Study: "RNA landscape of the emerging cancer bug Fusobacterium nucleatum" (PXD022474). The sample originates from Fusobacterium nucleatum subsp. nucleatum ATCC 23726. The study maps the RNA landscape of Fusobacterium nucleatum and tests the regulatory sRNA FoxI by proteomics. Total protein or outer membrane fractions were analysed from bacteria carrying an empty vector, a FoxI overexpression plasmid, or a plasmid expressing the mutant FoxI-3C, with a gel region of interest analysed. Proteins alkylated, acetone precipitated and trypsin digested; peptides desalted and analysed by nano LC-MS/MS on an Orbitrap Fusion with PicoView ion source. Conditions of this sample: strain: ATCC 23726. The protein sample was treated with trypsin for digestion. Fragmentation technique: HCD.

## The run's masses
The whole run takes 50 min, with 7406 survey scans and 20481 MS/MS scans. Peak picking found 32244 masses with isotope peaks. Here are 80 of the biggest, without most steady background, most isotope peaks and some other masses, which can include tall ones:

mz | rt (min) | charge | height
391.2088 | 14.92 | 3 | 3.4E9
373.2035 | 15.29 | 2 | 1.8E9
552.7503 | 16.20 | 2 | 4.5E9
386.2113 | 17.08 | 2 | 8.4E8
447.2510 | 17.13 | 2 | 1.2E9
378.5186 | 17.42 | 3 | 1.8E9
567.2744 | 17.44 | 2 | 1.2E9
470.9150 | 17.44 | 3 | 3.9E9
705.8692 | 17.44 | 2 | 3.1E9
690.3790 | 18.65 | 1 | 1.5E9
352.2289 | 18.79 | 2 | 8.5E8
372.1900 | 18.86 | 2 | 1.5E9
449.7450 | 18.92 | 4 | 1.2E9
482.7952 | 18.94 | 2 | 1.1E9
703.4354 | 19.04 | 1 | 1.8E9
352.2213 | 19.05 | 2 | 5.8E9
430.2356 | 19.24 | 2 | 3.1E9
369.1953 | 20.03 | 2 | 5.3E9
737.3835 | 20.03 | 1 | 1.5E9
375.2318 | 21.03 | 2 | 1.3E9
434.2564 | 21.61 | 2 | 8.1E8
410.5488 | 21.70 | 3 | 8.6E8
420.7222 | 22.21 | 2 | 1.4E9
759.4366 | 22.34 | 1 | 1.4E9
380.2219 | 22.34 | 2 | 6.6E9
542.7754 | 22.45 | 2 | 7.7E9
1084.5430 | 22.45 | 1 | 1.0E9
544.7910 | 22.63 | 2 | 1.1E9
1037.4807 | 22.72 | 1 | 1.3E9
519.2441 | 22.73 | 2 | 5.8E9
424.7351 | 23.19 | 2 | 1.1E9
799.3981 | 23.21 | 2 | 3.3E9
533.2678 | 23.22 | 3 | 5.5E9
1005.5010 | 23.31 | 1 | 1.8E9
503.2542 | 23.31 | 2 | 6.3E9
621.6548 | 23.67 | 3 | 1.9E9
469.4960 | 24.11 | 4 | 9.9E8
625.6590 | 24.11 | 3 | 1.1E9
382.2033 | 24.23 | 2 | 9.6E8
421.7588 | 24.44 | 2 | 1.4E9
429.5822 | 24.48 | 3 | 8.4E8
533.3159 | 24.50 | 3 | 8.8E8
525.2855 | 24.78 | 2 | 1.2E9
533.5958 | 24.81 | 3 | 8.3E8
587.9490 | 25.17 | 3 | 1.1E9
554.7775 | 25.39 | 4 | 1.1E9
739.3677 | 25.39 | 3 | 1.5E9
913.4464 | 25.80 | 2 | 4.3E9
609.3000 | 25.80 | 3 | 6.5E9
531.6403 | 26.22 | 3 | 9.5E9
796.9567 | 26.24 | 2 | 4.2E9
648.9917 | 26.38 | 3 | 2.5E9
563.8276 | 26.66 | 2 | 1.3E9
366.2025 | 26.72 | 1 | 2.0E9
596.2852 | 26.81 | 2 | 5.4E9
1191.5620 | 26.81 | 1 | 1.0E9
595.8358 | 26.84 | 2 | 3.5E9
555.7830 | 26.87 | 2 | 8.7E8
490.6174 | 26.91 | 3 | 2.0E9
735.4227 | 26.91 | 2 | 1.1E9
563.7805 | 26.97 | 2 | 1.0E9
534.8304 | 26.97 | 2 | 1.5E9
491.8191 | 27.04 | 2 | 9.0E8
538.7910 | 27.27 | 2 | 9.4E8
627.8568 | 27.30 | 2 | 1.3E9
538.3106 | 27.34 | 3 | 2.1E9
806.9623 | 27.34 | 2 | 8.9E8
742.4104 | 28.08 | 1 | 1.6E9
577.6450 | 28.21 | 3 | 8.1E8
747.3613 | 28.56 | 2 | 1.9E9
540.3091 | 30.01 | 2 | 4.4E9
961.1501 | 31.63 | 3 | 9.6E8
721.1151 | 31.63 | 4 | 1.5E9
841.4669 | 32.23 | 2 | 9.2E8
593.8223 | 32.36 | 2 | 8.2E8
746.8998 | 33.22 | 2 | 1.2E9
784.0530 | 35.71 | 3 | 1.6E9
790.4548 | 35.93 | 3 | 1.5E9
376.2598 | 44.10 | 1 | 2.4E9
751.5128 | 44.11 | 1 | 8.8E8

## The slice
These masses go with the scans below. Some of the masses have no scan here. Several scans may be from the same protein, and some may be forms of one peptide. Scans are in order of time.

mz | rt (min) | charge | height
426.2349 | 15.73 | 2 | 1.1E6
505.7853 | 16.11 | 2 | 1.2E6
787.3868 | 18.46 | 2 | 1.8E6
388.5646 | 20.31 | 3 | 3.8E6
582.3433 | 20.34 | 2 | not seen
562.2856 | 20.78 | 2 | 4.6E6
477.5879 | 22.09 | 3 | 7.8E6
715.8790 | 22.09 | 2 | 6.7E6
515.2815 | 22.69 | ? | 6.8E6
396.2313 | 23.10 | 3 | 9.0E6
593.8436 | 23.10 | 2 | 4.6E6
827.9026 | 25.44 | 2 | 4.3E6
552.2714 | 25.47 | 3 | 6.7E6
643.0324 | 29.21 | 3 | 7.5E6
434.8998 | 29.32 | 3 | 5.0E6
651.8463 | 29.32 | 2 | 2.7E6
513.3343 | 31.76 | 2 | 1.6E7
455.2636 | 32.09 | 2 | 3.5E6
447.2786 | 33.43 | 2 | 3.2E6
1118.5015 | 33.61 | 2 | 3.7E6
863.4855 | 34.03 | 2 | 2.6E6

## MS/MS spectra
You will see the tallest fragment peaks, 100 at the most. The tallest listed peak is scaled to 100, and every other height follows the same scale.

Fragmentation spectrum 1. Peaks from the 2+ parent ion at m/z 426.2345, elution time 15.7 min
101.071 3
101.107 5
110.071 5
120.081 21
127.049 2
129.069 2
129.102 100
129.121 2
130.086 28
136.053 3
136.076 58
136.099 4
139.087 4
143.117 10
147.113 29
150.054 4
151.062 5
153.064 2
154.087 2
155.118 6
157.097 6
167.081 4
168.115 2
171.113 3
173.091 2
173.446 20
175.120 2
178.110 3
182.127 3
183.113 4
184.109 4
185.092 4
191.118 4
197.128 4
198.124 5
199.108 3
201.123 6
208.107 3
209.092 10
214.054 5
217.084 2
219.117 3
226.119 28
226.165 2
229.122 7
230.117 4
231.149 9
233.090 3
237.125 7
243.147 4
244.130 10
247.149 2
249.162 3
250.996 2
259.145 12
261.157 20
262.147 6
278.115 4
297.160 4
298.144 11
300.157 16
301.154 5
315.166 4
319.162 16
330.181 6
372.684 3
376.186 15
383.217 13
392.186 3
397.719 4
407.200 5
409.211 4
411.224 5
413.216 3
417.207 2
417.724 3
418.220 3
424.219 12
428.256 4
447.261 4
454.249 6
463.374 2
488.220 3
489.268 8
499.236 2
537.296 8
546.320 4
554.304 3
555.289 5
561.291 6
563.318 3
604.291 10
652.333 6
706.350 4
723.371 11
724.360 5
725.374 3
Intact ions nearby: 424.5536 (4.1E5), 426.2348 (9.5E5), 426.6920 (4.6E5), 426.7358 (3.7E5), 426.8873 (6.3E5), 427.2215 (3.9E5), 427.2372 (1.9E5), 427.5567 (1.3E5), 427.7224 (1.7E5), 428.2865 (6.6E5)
Likeliest peptide: KADLYNK - almost certain
Source protein: GMP synthase [glutamine-hydrolyzing] (guaA, Q8RDR4)
Fragment assignments: 101.107 a1+ | 129.102 y1-H2O+ | 130.086 y1-NH3+ | 136.076 immonium Y | 147.113 y1+ | 182.127 b2-H2O+ | 183.113 b2-NH3+ | 243.147 y2-H2O+ | 244.130 y2-NH3+ | 261.157 y2+ | 297.160 b3-H2O+ | 298.144 b3-NH3+ | 300.157 internal ADL | 315.166 b3+ | 407.200 y3-NH3+ | 411.224 b4-NH3+ | 417.724 p-NH3++ | 424.219 y3+ | 428.256 b4+ | 537.296 y4+ | 652.333 y5+ | 706.350 y6-NH3+ | 723.371 y6+

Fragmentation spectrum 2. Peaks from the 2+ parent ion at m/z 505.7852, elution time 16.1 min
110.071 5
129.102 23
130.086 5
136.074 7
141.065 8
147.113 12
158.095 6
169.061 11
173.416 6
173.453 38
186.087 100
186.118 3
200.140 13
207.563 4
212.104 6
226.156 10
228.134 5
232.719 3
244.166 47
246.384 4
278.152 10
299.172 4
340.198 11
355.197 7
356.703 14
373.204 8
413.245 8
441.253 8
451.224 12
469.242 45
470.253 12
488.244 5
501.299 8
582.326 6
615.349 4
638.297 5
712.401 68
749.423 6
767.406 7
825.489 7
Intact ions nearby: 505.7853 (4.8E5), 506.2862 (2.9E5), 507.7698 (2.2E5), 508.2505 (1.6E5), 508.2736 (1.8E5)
Likeliest peptide: ANLPNKEPK - almost certain
Source protein: Isoleucine--tRNA ligase (ileS, Q8RH47)
Fragment assignments: 129.102 y1-H2O+ | 130.086 y1-NH3+ | 147.113 y1+ | 158.095 a2+ | 169.061 b2-NH3+ | 186.087 b2+ | 200.140 internal NL-CO | 212.104 internal PN | 226.156 y2-H2O+ | 228.134 internal NL | 244.166 y2+ | 299.172 b3+ | 340.198 internal PNK | 355.197 y3-H2O+ | 356.703 y6++ | 373.204 y3+ | 413.245 y7++ | 469.242 internal PNKE | 501.299 y4+ | 615.349 y5+ | 712.401 y6+ | 767.406 b7+ | 825.489 y7+

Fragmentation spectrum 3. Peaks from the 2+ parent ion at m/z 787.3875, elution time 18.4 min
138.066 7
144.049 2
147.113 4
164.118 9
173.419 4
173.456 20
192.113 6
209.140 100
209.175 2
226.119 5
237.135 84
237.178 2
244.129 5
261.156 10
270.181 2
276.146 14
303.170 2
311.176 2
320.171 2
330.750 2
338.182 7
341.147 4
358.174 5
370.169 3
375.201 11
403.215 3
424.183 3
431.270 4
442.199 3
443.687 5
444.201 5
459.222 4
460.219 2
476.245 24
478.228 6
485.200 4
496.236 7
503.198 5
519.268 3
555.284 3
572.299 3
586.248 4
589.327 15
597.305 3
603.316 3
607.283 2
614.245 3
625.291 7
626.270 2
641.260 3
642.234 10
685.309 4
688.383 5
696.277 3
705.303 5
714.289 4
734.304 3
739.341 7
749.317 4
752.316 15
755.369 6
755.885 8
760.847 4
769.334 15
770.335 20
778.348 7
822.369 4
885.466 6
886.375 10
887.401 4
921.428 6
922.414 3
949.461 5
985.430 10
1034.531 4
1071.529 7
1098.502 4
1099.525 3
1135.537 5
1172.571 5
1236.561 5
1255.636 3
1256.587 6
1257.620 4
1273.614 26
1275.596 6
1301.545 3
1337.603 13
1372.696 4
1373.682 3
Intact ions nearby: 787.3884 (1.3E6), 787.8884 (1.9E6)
Likeliest peptide: HVTTGEGGM[+15.9949]VLTNNK - almost certain
Source protein: UDP-4-keto-6-deoxy-N-acetylglucosamine 4-aminotransferase (pseC, D5RFF7)
Fragment assignments: 147.113 y1+ | 209.140 a2+ | 237.135 b2+ | 244.129 y2-NH3+ | 261.156 y2+ | 320.171 b3-H2O+ | 338.182 b3+ | 358.174 y3-NH3+ | 370.169 b8++ | 375.201 y3+ | 443.687 b9++ | 459.222 y4-NH3+ | 476.245 y4+ | 572.299 y5-NH3+ | 589.327 y5+ | 607.283 b6-H2O+ | 625.291 b6+ | 739.341 b8+ | 822.369 b9-CH4SO+ | 886.375 b9+ | 949.461 y9+ | 985.430 b10+ | 1034.531 b11-CH4SO+ | 1135.537 y11+ | 1372.696 y14-CH4SO+

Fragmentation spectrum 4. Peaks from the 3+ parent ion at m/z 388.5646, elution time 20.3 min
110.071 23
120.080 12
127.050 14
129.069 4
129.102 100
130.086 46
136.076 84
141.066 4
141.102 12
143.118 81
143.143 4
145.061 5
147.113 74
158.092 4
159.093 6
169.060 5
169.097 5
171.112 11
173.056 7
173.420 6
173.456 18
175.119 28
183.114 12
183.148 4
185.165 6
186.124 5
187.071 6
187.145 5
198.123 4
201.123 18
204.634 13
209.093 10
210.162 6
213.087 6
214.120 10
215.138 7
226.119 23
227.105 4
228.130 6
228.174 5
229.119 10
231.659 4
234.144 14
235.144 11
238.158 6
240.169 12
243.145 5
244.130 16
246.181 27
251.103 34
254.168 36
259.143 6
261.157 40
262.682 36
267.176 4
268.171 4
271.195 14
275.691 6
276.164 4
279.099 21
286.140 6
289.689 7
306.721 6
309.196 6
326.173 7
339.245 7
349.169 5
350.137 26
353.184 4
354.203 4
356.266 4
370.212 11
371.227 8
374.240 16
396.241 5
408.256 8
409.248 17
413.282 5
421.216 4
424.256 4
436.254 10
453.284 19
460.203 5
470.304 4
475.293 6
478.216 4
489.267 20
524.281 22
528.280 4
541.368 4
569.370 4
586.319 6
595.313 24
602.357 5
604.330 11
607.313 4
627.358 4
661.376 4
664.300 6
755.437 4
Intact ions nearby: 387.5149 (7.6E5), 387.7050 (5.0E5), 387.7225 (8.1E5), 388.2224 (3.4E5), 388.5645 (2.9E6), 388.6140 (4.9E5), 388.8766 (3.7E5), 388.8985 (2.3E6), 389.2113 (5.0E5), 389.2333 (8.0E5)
Likeliest peptide: KKVNVADYVK - almost certain
Source protein: 4-hydroxy-3-methylbut-2-enyl diphosphate reductase (ispH, Q8RI52)
Fragment assignments: 129.102 b2++ | 130.086 y1-NH3+ | 136.076 immonium Y | 147.113 y1+ | 240.169 b2-NH3+ | 246.181 y2+ | 286.140 internal VAD | 339.245 b3-NH3+ | 350.137 internal ADY | 356.266 b3+ | 409.248 y3+ | 453.284 b4-NH3+ | 470.304 b4+ | 524.281 y4+ | 569.370 b5+ | 595.313 y5+ | 755.437 b7+

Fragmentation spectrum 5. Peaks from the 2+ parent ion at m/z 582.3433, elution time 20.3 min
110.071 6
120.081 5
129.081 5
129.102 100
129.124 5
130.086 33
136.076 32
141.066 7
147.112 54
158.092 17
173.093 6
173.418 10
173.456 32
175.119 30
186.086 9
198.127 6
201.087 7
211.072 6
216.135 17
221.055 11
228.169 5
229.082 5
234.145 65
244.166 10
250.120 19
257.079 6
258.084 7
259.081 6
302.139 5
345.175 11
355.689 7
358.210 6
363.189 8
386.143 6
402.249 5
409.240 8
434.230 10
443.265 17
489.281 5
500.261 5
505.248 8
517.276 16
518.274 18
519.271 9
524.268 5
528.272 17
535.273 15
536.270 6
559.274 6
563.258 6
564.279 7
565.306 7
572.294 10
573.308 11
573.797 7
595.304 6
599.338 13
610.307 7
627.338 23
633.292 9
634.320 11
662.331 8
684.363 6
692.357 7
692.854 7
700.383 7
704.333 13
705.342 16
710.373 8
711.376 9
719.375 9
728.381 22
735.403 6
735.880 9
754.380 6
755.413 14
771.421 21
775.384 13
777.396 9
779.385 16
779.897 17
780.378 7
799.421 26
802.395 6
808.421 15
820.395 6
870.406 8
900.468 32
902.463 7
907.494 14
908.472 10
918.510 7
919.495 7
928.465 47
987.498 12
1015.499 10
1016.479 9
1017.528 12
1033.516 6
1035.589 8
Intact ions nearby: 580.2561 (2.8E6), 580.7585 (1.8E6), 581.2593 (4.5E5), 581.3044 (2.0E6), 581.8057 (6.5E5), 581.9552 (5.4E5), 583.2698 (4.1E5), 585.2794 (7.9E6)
The same neutral mass as scan 4, in a different charge state and at about the same time. Recurring here: scan 4's y1+, y3+, y4+ and y5+.
Likeliest peptide: KKVNVADYVK - highly likely
Source protein: 4-hydroxy-3-methylbut-2-enyl diphosphate reductase (ispH, Q8RI52)
Fragment assignments: 129.102 y1-H2O+ | 130.086 y1-NH3+ | 136.076 immonium Y | 147.112 y1+ | 228.169 y2-H2O+ | 409.240 y3+ | 524.268 y4+ | 595.304 y5+ | 808.421 y7+ | 907.494 y8+ | 918.510 b8+ | 1035.589 y9+

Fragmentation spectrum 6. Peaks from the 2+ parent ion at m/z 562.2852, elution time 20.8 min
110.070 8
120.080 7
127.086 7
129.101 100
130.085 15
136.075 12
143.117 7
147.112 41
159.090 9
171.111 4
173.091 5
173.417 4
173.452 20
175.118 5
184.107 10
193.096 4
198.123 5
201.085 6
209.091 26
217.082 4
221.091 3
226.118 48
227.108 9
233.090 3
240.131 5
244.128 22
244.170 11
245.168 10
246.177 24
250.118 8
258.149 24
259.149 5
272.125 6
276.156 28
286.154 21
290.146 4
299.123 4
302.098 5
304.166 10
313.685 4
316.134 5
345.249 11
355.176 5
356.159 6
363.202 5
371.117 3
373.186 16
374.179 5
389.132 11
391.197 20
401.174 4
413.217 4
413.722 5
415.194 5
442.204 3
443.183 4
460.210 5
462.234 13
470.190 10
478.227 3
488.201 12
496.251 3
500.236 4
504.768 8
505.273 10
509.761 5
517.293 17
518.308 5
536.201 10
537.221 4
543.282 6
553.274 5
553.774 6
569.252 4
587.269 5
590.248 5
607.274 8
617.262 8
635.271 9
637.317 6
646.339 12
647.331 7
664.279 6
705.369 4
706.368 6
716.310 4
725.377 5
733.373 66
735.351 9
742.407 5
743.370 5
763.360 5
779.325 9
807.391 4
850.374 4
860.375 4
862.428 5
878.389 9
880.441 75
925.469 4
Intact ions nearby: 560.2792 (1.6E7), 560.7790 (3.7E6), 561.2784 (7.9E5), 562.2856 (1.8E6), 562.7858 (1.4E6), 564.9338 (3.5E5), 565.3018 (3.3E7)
Likeliest peptide: DKFSEGDVVK - almost certain
Source protein: 4-hydroxy-3-methylbut-2-enyl diphosphate reductase (ispH, Q8RI52)
Fragment assignments: 120.080 immonium F | 129.101 y1-H2O+ | 130.085 y1-NH3+ | 147.112 y1+ | 217.082 internal SE | 226.118 b2-H2O+ | 244.128 b2+ | 246.177 y2+ | 259.149 y5++ | 272.125 internal GDV | 302.098 internal EGD | 345.249 y3+ | 363.202 a3+ | 373.186 b3-H2O+ | 389.132 internal SEGD | 391.197 b3+ | 460.210 b4-H2O+ | 478.227 b4+ | 496.251 y9-NH3++ | 504.768 y9++ | 517.293 y5+ | 553.274 p-H2O++ | 553.774 p-NH3++ | 590.248 b5-NH3+ | 607.274 b5+ | 646.339 y6+ | 733.373 y7+ | 779.325 b7+ | 860.375 b8-H2O+ | 862.428 y8-H2O+ | 878.389 b8+ | 880.441 y8+

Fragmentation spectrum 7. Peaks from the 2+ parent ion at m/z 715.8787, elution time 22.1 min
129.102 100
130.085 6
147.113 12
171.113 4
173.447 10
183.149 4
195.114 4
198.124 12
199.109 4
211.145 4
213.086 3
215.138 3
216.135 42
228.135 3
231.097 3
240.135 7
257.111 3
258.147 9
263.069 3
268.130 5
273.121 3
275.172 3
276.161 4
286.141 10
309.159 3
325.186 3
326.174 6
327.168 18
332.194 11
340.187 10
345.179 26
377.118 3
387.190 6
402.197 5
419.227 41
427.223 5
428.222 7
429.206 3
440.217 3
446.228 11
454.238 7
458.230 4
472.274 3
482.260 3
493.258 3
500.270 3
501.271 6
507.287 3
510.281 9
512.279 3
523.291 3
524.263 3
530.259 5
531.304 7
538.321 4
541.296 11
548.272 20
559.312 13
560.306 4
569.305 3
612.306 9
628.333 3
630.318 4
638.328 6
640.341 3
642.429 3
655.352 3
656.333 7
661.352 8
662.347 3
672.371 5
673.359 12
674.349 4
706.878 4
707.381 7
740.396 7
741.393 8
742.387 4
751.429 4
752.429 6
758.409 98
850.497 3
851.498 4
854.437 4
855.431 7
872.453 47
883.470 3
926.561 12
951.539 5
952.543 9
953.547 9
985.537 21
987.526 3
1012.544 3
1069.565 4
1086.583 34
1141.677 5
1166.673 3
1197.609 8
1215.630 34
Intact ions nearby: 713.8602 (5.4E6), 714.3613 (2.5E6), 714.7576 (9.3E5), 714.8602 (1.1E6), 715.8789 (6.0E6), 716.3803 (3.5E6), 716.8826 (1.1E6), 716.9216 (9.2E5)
Likeliest peptide: SKETLNPLESGQK - almost certain
Source protein: Glutamate dehydrogenase (gluD, D5RE87)
Fragment assignments: 129.102 y1-H2O+ | 130.085 y1-NH3+ | 147.113 y1+ | 183.149 internal PL-CO | 198.124 b2-H2O+ | 199.109 b2-NH3+ | 211.145 internal PL | 215.138 internal TL | 216.135 b2+ | 228.135 internal LN | 231.097 internal ET | 258.147 y2-NH3+ | 273.121 internal SGQ | 275.172 y2+ | 325.186 internal LNP | 327.168 b3-H2O+ | 332.194 y3+ | 340.187 internal PLE | 345.179 b3+ | 387.190 internal LESG | 402.197 y4-NH3+ | 419.227 y4+ | 427.223 internal PLES | 428.222 b4-H2O+ | 429.206 b4-NH3+ | 446.228 b4+ | 458.230 internal ETLN | 530.259 y5-H2O+ | 541.296 b5-H2O+ | 548.272 y5+ | 559.312 b5+ | 612.306 internal PLESGQ | 655.352 b6-H2O+ | 656.333 b6-NH3+ | 661.352 y6+ | 672.371 y12++ | 673.359 b6+ | 706.878 p-H2O++ | 707.381 p-H2O++ iso1 | 740.396 y7-H2O+ | 758.409 y7+ | 854.437 y8-H2O+ | 855.431 y8-NH3+ | 872.453 y8+ | 985.537 y9+ | 1012.544 b9+ | 1069.565 y10-NH3+ | 1086.583 y10+ | 1197.609 y11-H2O+ | 1215.630 y11+

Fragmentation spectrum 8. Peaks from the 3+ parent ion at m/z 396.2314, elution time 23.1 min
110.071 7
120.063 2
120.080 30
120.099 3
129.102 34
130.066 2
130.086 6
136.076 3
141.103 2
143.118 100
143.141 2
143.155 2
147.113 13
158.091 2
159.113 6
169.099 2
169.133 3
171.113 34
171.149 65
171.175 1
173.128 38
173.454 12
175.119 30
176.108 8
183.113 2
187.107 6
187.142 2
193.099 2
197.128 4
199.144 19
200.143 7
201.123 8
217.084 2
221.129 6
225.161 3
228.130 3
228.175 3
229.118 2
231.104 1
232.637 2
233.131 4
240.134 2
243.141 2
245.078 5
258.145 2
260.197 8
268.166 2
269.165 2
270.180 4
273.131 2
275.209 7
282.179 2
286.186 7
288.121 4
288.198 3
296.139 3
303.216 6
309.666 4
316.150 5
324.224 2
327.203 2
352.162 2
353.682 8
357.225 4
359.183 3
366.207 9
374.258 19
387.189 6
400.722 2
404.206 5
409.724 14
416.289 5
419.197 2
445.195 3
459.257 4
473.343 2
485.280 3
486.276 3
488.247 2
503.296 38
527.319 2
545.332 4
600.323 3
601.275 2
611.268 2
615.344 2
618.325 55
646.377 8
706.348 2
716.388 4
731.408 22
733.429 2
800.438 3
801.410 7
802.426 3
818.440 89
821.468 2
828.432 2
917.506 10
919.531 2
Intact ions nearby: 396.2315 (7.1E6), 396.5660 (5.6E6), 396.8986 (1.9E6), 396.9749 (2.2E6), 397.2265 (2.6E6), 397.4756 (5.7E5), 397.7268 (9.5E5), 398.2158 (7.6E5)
Likeliest peptide: AVVVSLDEAKR - almost certain
Source protein: 4-hydroxy-3-methylbut-2-enyl diphosphate reductase (ispH, Q8RI52)
Fragment assignments: 143.118 a2+ | 158.091 y1-NH3+ | 159.113 internal VS-CO | 169.099 internal VS-H2O | 171.113 b2+ | 171.149 internal VV-CO | 173.128 internal SL-CO | 175.119 y1+ | 183.113 internal SL-H2O | 187.107 internal VS | 199.144 internal VV | 201.123 internal SL | 217.084 internal DE-CO | 229.118 internal LD | 243.141 y4-H2O++ | 245.078 internal DE | 270.180 b3+ | 286.186 y2-NH3+ | 303.216 y2+ | 309.666 y5++ | 316.150 internal SLD | 357.225 y3-NH3+ | 366.207 y6++ | 374.258 y3+ | 400.722 y7-H2O++ | 409.724 y7++ | 445.195 internal SLDE | 459.257 y8++ | 485.280 y4-H2O+ | 486.276 y4-NH3+ | 503.296 y4+ | 618.325 y5+ | 731.408 y6+ | 800.438 y7-H2O+ | 801.410 y7-NH3+ | 818.440 y7+ | 917.506 y8+

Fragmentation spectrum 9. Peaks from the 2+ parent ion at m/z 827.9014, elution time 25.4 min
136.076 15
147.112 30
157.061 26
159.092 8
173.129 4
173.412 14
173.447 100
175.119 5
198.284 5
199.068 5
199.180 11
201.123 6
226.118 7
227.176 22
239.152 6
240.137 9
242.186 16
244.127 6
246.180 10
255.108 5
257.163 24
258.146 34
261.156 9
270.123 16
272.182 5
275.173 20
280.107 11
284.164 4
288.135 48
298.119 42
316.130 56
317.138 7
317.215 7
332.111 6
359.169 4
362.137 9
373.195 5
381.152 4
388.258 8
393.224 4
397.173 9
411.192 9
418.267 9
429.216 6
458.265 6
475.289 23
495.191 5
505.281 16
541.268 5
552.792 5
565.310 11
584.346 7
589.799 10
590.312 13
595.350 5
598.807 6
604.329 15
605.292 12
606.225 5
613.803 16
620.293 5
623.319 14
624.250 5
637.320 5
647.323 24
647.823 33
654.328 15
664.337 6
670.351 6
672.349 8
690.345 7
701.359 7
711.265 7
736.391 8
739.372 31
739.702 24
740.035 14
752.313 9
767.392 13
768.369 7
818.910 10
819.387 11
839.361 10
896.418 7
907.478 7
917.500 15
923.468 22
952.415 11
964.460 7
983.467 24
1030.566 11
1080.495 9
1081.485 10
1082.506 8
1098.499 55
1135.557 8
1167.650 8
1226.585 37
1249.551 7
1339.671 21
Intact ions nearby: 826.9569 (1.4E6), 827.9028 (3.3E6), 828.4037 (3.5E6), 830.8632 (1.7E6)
Likeliest peptide: EWLKDSEYESLQK - almost certain
Source protein: UDP-4-keto-6-deoxy-N-acetylglucosamine 4-aminotransferase (pseC, D5RFF7)
Fragment assignments: 136.076 immonium Y | 147.112 y1+ | 159.092 immonium W | 173.129 internal SL-CO | 201.123 internal SL | 242.186 internal LK | 257.163 y2-H2O+ | 258.146 y2-NH3+ | 275.173 y2+ | 288.135 a2+ | 298.119 b2-H2O+ | 316.130 b2+ | 332.111 internal DSE | 388.258 y3+ | 429.216 b3+ | 458.265 y4-NH3+ | 475.289 y4+ | 604.329 y5+ | 605.292 y10-NH3++ | 613.803 y10++ | 654.328 b5-H2O+ | 670.351 y11++ | 767.392 y6+ | 818.910 p-H2O++ | 819.387 p-NH3++ | 896.418 y7+ | 983.467 y8+ | 1080.495 y9-H2O+ | 1081.485 y9-NH3+ | 1098.499 y9+ | 1226.585 y10+ | 1249.551 b10-H2O+ | 1339.671 y11+

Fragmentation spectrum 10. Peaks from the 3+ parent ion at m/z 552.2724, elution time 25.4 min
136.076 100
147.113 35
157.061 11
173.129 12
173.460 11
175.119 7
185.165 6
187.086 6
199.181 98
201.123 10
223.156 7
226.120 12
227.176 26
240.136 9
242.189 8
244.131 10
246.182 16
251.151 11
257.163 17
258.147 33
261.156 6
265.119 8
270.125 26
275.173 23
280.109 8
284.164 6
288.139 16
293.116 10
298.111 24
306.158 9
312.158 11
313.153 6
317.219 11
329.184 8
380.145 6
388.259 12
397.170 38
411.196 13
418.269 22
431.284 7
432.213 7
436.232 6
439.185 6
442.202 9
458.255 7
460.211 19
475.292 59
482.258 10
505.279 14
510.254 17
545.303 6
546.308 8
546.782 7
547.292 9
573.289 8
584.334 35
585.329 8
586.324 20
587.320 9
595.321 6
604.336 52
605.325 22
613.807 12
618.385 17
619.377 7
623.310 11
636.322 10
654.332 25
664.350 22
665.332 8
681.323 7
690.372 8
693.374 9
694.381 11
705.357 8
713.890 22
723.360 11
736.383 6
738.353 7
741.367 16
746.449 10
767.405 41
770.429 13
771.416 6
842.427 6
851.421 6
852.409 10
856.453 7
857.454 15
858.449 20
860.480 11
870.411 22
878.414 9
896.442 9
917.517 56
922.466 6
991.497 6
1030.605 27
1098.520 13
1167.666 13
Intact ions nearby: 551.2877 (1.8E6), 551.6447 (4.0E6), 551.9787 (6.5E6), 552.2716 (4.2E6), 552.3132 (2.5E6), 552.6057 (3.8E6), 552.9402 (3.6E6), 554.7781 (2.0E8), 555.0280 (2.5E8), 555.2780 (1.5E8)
Same neutral mass as scan 9, in a different charge state and at about the same time. The peaks in common include that scan's y1+, y2+, y3+, y4+, y5+, y6+, y9+ and y10++.
Likeliest peptide: EWLKDSEYESLQK - almost certain
Source protein: UDP-4-keto-6-deoxy-N-acetylglucosamine 4-aminotransferase (pseC, D5RFF7)
Fragment assignments: 136.076 immonium Y | 147.113 y1+ | 257.163 y2-H2O+ | 258.147 y2-NH3+ | 275.173 y2+ | 288.139 a2+ | 329.184 internal SLQ | 388.259 y3+ | 460.211 internal KDSE | 475.292 y4+ | 586.324 y5-H2O+ | 604.336 y5+ | 613.807 y10++ | 654.332 b5-H2O+ | 741.367 b6-H2O+ | 767.405 y6+ | 870.411 b7-H2O+ | 896.442 y7+ | 1098.520 y9+
Another precursor seems to contribute: IIVC[+57.0215]HLGNGASITAVK [z=3] - 227.176 b2+ | 246.182 y2+ | 317.219 y3+ | 418.269 y4+ | 618.385 y6+ | 746.449 y8+ | 917.517 y10+ | 1030.605 y11+ | 1167.666 y12+

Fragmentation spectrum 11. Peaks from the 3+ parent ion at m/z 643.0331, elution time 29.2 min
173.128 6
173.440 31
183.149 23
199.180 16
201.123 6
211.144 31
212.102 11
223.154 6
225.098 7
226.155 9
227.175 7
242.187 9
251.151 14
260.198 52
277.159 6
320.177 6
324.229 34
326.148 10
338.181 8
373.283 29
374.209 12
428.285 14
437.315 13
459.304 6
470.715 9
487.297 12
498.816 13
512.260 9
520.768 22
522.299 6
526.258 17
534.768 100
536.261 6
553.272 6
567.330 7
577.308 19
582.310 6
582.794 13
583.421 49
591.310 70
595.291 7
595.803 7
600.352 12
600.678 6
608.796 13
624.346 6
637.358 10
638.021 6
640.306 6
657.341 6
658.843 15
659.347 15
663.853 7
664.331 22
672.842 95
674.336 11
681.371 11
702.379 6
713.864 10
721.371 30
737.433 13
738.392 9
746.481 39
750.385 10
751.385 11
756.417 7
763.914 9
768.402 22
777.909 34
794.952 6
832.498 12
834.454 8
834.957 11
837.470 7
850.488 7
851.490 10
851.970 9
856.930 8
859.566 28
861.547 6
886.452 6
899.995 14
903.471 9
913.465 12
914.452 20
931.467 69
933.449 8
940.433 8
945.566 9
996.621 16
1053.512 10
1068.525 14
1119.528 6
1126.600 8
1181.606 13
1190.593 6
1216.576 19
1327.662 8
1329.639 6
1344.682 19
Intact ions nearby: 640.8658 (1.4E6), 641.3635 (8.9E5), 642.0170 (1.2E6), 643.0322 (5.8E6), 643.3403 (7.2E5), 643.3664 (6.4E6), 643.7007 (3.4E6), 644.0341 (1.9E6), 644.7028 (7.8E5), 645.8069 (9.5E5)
Likeliest peptide: KPNNLNSYHLYPILLK - almost certain
Source protein: UDP-4-keto-6-deoxy-N-acetylglucosamine 4-aminotransferase (pseC, D5RFF7)
Fragment assignments: 183.149 internal PI-CO | 199.180 internal IL-CO | 211.144 internal PI | 212.102 internal PN | 223.154 internal HL-CO | 226.155 b2+ | 227.175 internal IL | 242.187 y2-H2O+ | 251.151 internal HL | 260.198 y2+ | 324.229 internal PIL | 326.148 internal PNN | 373.283 y3+ | 374.209 internal LYP | 437.315 internal PILL | 487.297 internal LYPI | 498.816 y8++ | 526.258 b9-NH3++ | 534.768 b9++ | 553.272 internal PNNLN | 567.330 b5+ | 582.310 b10-H2O++ | 582.794 b10-NH3++ | 583.421 y5+ | 591.310 b10++ | 637.358 p-NH3+++ | 640.306 internal PNNLNS | 672.842 b11++ | 681.371 b6+ | 721.371 b12++ | 737.433 y12++ | 746.481 y6+ | 750.385 b7-H2O+ | 751.385 b7-NH3+ | 768.402 b7+ | 777.909 b13++ | 834.454 b14++ | 834.957 b14++ iso1 | 859.566 y7+ | 899.995 y15++ | 903.471 a8+ | 913.465 b8-H2O+ | 914.452 b8-NH3+ | 931.467 b8+ | 996.621 y8+ | 1068.525 b9+ | 1181.606 b10+ | 1327.662 b11-NH3+ | 1344.682 b11+

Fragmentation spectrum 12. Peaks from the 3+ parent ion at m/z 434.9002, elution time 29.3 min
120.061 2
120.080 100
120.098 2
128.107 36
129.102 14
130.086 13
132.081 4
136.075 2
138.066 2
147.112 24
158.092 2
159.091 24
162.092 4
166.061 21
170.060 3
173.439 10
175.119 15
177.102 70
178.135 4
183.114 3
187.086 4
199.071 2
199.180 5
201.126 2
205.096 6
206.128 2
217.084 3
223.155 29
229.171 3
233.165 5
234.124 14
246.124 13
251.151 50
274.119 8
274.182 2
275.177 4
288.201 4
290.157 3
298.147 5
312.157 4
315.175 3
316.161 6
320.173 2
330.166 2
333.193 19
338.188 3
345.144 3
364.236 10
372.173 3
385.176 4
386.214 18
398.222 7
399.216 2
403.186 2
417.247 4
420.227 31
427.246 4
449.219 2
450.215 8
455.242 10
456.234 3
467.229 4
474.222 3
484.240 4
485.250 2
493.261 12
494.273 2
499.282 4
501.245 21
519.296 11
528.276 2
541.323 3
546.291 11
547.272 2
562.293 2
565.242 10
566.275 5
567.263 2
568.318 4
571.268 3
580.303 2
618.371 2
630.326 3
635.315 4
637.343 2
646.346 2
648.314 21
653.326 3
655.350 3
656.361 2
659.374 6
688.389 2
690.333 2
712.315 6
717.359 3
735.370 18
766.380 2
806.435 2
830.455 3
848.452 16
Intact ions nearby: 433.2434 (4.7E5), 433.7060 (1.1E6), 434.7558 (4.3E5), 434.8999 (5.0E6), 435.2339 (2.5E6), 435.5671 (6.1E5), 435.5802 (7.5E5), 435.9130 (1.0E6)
Likeliest peptide: GFIHISEVSWK - almost certain
Source protein: 4-hydroxy-3-methylbut-2-enyl diphosphate reductase (ispH, Q8RI52)
Fragment assignments: 120.080 immonium F | 129.102 y1-H2O+ | 130.086 y1-NH3+ | 147.112 y1+ | 159.091 immonium W | 177.102 a2+ | 183.114 internal IS-H2O | 187.086 b2-H2O+ | 199.071 internal SE-H2O | 201.126 internal IS | 205.096 b2+ | 217.084 internal SE | 223.155 internal IH-CO | 246.124 internal SW-CO | 251.151 internal IH | 274.119 internal SW | 312.157 internal ISE-H2O | 316.161 y2-NH3+ | 330.166 internal ISE | 333.193 y2+ | 364.236 internal IHI | 398.222 internal FIH | 403.186 internal SEVS | 420.227 y3+ | 427.246 a4+ | 455.242 b4+ | 467.229 internal HISE | 493.261 y8++ | 519.296 y4+ | 568.318 b5+ | 630.326 y5-H2O+ | 637.343 b6-H2O+ | 655.350 b6+ | 717.359 y6-H2O+ | 735.370 y6+ | 766.380 b7-H2O+ | 830.455 y7-H2O+ | 848.452 y7+

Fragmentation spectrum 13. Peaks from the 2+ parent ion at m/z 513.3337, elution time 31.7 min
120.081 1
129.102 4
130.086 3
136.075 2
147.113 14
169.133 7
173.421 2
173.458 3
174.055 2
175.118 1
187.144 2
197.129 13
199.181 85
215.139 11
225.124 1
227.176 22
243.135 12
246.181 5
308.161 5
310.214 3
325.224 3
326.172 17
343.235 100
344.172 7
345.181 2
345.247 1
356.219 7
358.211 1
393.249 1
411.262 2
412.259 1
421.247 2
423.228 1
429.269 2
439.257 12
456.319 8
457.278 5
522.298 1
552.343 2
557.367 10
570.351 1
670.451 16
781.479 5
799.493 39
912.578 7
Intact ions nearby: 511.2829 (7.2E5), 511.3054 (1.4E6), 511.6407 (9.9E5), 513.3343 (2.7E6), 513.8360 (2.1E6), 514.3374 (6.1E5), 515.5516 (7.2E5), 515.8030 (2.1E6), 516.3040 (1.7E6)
Likeliest peptide: IIEITIPVK - almost certain
Source protein: Glutamate dehydrogenase (gluD, D5RE87)
Fragment assignments: 129.102 y1-H2O+ | 130.086 y1-NH3+ | 147.113 y1+ | 169.133 internal PV-CO | 187.144 internal IT-CO | 197.129 internal PV | 199.181 a2+ | 215.139 internal IT | 225.124 internal IE-H2O | 227.176 b2+ | 243.135 internal IE | 246.181 y2+ | 310.214 internal IPV | 325.224 y3-H2O+ | 343.235 y3+ | 356.219 b3+ | 411.262 internal TIPV | 456.319 y4+ | 552.343 b5-H2O+ | 557.367 y5+ | 570.351 b5+ | 670.451 y6+ | 781.479 y7-H2O+ | 799.493 y7+ | 912.578 y8+

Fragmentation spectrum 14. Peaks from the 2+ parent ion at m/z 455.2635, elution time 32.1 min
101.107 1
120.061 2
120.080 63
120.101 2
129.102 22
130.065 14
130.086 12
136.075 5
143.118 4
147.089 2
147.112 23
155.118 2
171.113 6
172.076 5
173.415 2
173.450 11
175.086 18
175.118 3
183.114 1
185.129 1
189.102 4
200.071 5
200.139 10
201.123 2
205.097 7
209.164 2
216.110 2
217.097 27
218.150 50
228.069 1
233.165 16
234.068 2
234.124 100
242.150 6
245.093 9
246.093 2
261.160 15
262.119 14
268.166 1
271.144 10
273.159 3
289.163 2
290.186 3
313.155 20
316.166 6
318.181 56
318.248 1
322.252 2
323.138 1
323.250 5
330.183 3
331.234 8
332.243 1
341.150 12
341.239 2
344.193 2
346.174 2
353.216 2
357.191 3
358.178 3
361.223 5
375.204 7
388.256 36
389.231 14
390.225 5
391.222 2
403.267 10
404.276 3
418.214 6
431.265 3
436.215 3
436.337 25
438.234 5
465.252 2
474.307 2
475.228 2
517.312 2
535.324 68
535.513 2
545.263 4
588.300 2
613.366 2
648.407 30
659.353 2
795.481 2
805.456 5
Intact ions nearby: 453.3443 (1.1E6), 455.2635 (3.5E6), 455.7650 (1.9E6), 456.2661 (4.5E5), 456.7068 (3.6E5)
Likeliest peptide: NFIFGIAK - almost certain
Source protein: GMP synthase [glutamine-hydrolyzing] (guaA, Q8RDR4)
Fragment assignments: 101.107 immonium K | 120.080 immonium F | 129.102 y1-H2O+ | 130.086 y1-NH3+ | 143.118 internal GI-CO | 147.112 y1+ | 171.113 internal GI | 185.129 internal IA | 200.139 y2-H2O+ | 201.123 y2-NH3+ | 205.097 internal FG | 218.150 y2+ | 233.165 internal FI-CO | 234.124 a2+ | 242.150 internal GIA | 245.093 b2-NH3+ | 246.093 b2-NH3+ iso1 | 261.160 internal FI | 262.119 b2+ | 268.166 y5++ | 318.181 internal IFG | 331.234 y3+ | 357.191 b3-H2O+ | 358.178 b3-NH3+ | 375.204 b3+ | 388.256 y4+ | 431.265 internal IFGI | 465.252 internal FIFG | 535.324 y5+ | 648.407 y6+ | 795.481 y7+

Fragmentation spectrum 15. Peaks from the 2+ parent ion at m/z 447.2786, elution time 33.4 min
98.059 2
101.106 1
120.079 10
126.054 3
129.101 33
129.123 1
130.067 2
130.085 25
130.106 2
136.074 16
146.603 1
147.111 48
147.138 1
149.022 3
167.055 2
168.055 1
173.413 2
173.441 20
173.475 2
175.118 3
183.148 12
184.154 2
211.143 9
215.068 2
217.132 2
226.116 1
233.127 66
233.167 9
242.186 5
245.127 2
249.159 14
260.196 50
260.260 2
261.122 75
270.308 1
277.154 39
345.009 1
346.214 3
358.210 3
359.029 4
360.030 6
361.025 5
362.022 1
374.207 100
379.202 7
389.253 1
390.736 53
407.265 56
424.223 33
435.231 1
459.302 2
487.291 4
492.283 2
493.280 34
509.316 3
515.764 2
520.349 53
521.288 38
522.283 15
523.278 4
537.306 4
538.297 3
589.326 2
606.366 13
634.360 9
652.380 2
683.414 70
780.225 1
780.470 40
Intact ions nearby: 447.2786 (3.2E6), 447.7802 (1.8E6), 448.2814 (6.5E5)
Likeliest peptide: IPYLFLK - almost certain
Source protein: Riboflavin biosynthesis protein RibD (ribD, D5RAX3)
Fragment assignments: 120.079 immonium F | 129.101 y1-H2O+ | 130.085 y1-NH3+ | 136.074 immonium Y | 147.111 y1+ | 183.148 a2+ | 211.143 b2+ | 233.127 internal PY-CO | 242.186 y2-H2O+ | 249.159 internal YL-CO | 260.196 y2+ | 261.122 internal PY | 277.154 internal YL | 346.214 a3+ | 374.207 b3+ | 389.253 y3-H2O+ | 390.736 y6++ | 407.265 y3+ | 424.223 internal YLF | 487.291 b4+ | 520.349 y4+ | 537.306 internal YLFL | 606.366 a5+ | 634.360 b5+ | 683.414 y5+ | 780.470 y6+

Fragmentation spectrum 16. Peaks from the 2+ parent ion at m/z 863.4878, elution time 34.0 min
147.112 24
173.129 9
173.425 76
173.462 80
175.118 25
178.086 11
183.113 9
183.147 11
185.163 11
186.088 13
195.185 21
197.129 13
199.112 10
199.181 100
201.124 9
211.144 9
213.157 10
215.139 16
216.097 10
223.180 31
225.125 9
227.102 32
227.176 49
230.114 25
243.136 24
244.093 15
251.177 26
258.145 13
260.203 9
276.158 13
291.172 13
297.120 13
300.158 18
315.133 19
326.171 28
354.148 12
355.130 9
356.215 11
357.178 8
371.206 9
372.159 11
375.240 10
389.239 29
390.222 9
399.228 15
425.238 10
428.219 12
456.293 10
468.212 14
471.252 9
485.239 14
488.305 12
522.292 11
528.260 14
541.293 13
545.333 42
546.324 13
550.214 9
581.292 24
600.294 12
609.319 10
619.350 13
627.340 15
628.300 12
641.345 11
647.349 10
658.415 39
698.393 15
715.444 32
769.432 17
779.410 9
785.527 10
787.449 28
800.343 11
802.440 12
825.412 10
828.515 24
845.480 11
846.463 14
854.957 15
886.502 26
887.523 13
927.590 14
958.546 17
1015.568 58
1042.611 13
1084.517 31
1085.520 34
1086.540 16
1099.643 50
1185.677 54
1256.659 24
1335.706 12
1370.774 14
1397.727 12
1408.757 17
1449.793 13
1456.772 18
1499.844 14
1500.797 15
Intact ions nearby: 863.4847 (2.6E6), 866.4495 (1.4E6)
Likeliest peptide: IIENAGIEVELGVLEK - almost certain
Source protein: Riboflavin biosynthesis protein RibD (ribD, D5RAX3)
Fragment assignments: 147.112 y1+ | 199.181 a2+ | 227.176 b2+ | 258.145 y2-H2O+ | 276.158 y2+ | 297.120 internal ENA-H2O | 300.158 internal GIE | 315.133 internal ENA | 356.215 b3+ | 357.178 internal IEN | 389.239 y3+ | 488.305 y4+ | 541.293 b5+ | 545.333 y5+ | 581.292 b6-NH3+ | 658.415 y6+ | 769.432 y7-H2O+ | 787.449 y7+ | 854.957 p-NH3++ | 1015.568 y9+ | 1185.677 y11+ | 1370.774 y13+

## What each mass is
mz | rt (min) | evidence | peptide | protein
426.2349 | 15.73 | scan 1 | KADLYNK | guaA
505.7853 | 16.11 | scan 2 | ANLPNKEPK | ileS
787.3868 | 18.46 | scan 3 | HVTTGEGGM[+15.9949]VLTNNK | pseC
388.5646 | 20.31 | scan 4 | KKVNVADYVK | ispH
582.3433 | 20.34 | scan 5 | KKVNVADYVK | ispH
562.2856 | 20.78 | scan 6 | DKFSEGDVVK | ispH
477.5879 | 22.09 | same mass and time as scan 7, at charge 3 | SKETLNPLESGQK | gluD
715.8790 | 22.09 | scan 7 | SKETLNPLESGQK | gluD
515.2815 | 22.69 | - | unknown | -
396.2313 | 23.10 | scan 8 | AVVVSLDEAKR | ispH
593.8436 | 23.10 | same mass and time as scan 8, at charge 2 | AVVVSLDEAKR | ispH
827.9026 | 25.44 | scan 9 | EWLKDSEYESLQK | pseC
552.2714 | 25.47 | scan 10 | EWLKDSEYESLQK | pseC
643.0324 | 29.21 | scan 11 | KPNNLNSYHLYPILLK | pseC
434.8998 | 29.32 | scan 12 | GFIHISEVSWK | ispH
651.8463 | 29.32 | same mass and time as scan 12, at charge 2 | GFIHISEVSWK | ispH
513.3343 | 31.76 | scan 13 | IIEITIPVK | gluD
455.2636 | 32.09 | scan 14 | NFIFGIAK | guaA
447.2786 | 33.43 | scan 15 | IPYLFLK | ribD
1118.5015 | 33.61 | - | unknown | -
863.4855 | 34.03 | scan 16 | IIENAGIEVELGVLEK | ribD

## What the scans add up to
- Scans 1 and 14: 2 peptides of GMP synthase [glutamine-hydrolyzing] (guaA, Q8RDR4). These scans cover residues 184-191 and 424-430 of its 512 residues.
- Scans 3, 9, 10 and 11: 3 peptides of UDP-4-keto-6-deoxy-N-acetylglucosamine 4-aminotransferase (pseC, D5RFF7). These scans cover residues 185-199 and 289-317 of its 400 residues.
- Scans 4, 5, 6, 8 and 12: 4 peptides of 4-hydroxy-3-methylbut-2-enyl diphosphate reductase (ispH, Q8RI52). These scans cover residues 501-511, 528-538, 599-608 and 775-784 of its 827 residues.
- Scans 7 and 13: 2 peptides of Glutamate dehydrogenase (gluD, D5RE87). These scans cover residues 2-14 and 39-47 of its 425 residues.
- Scans 15 and 16: 2 peptides of Riboflavin biosynthesis protein RibD (ribD, D5RAX3). These scans cover residues 117-132 and 149-155 of its 369 residues.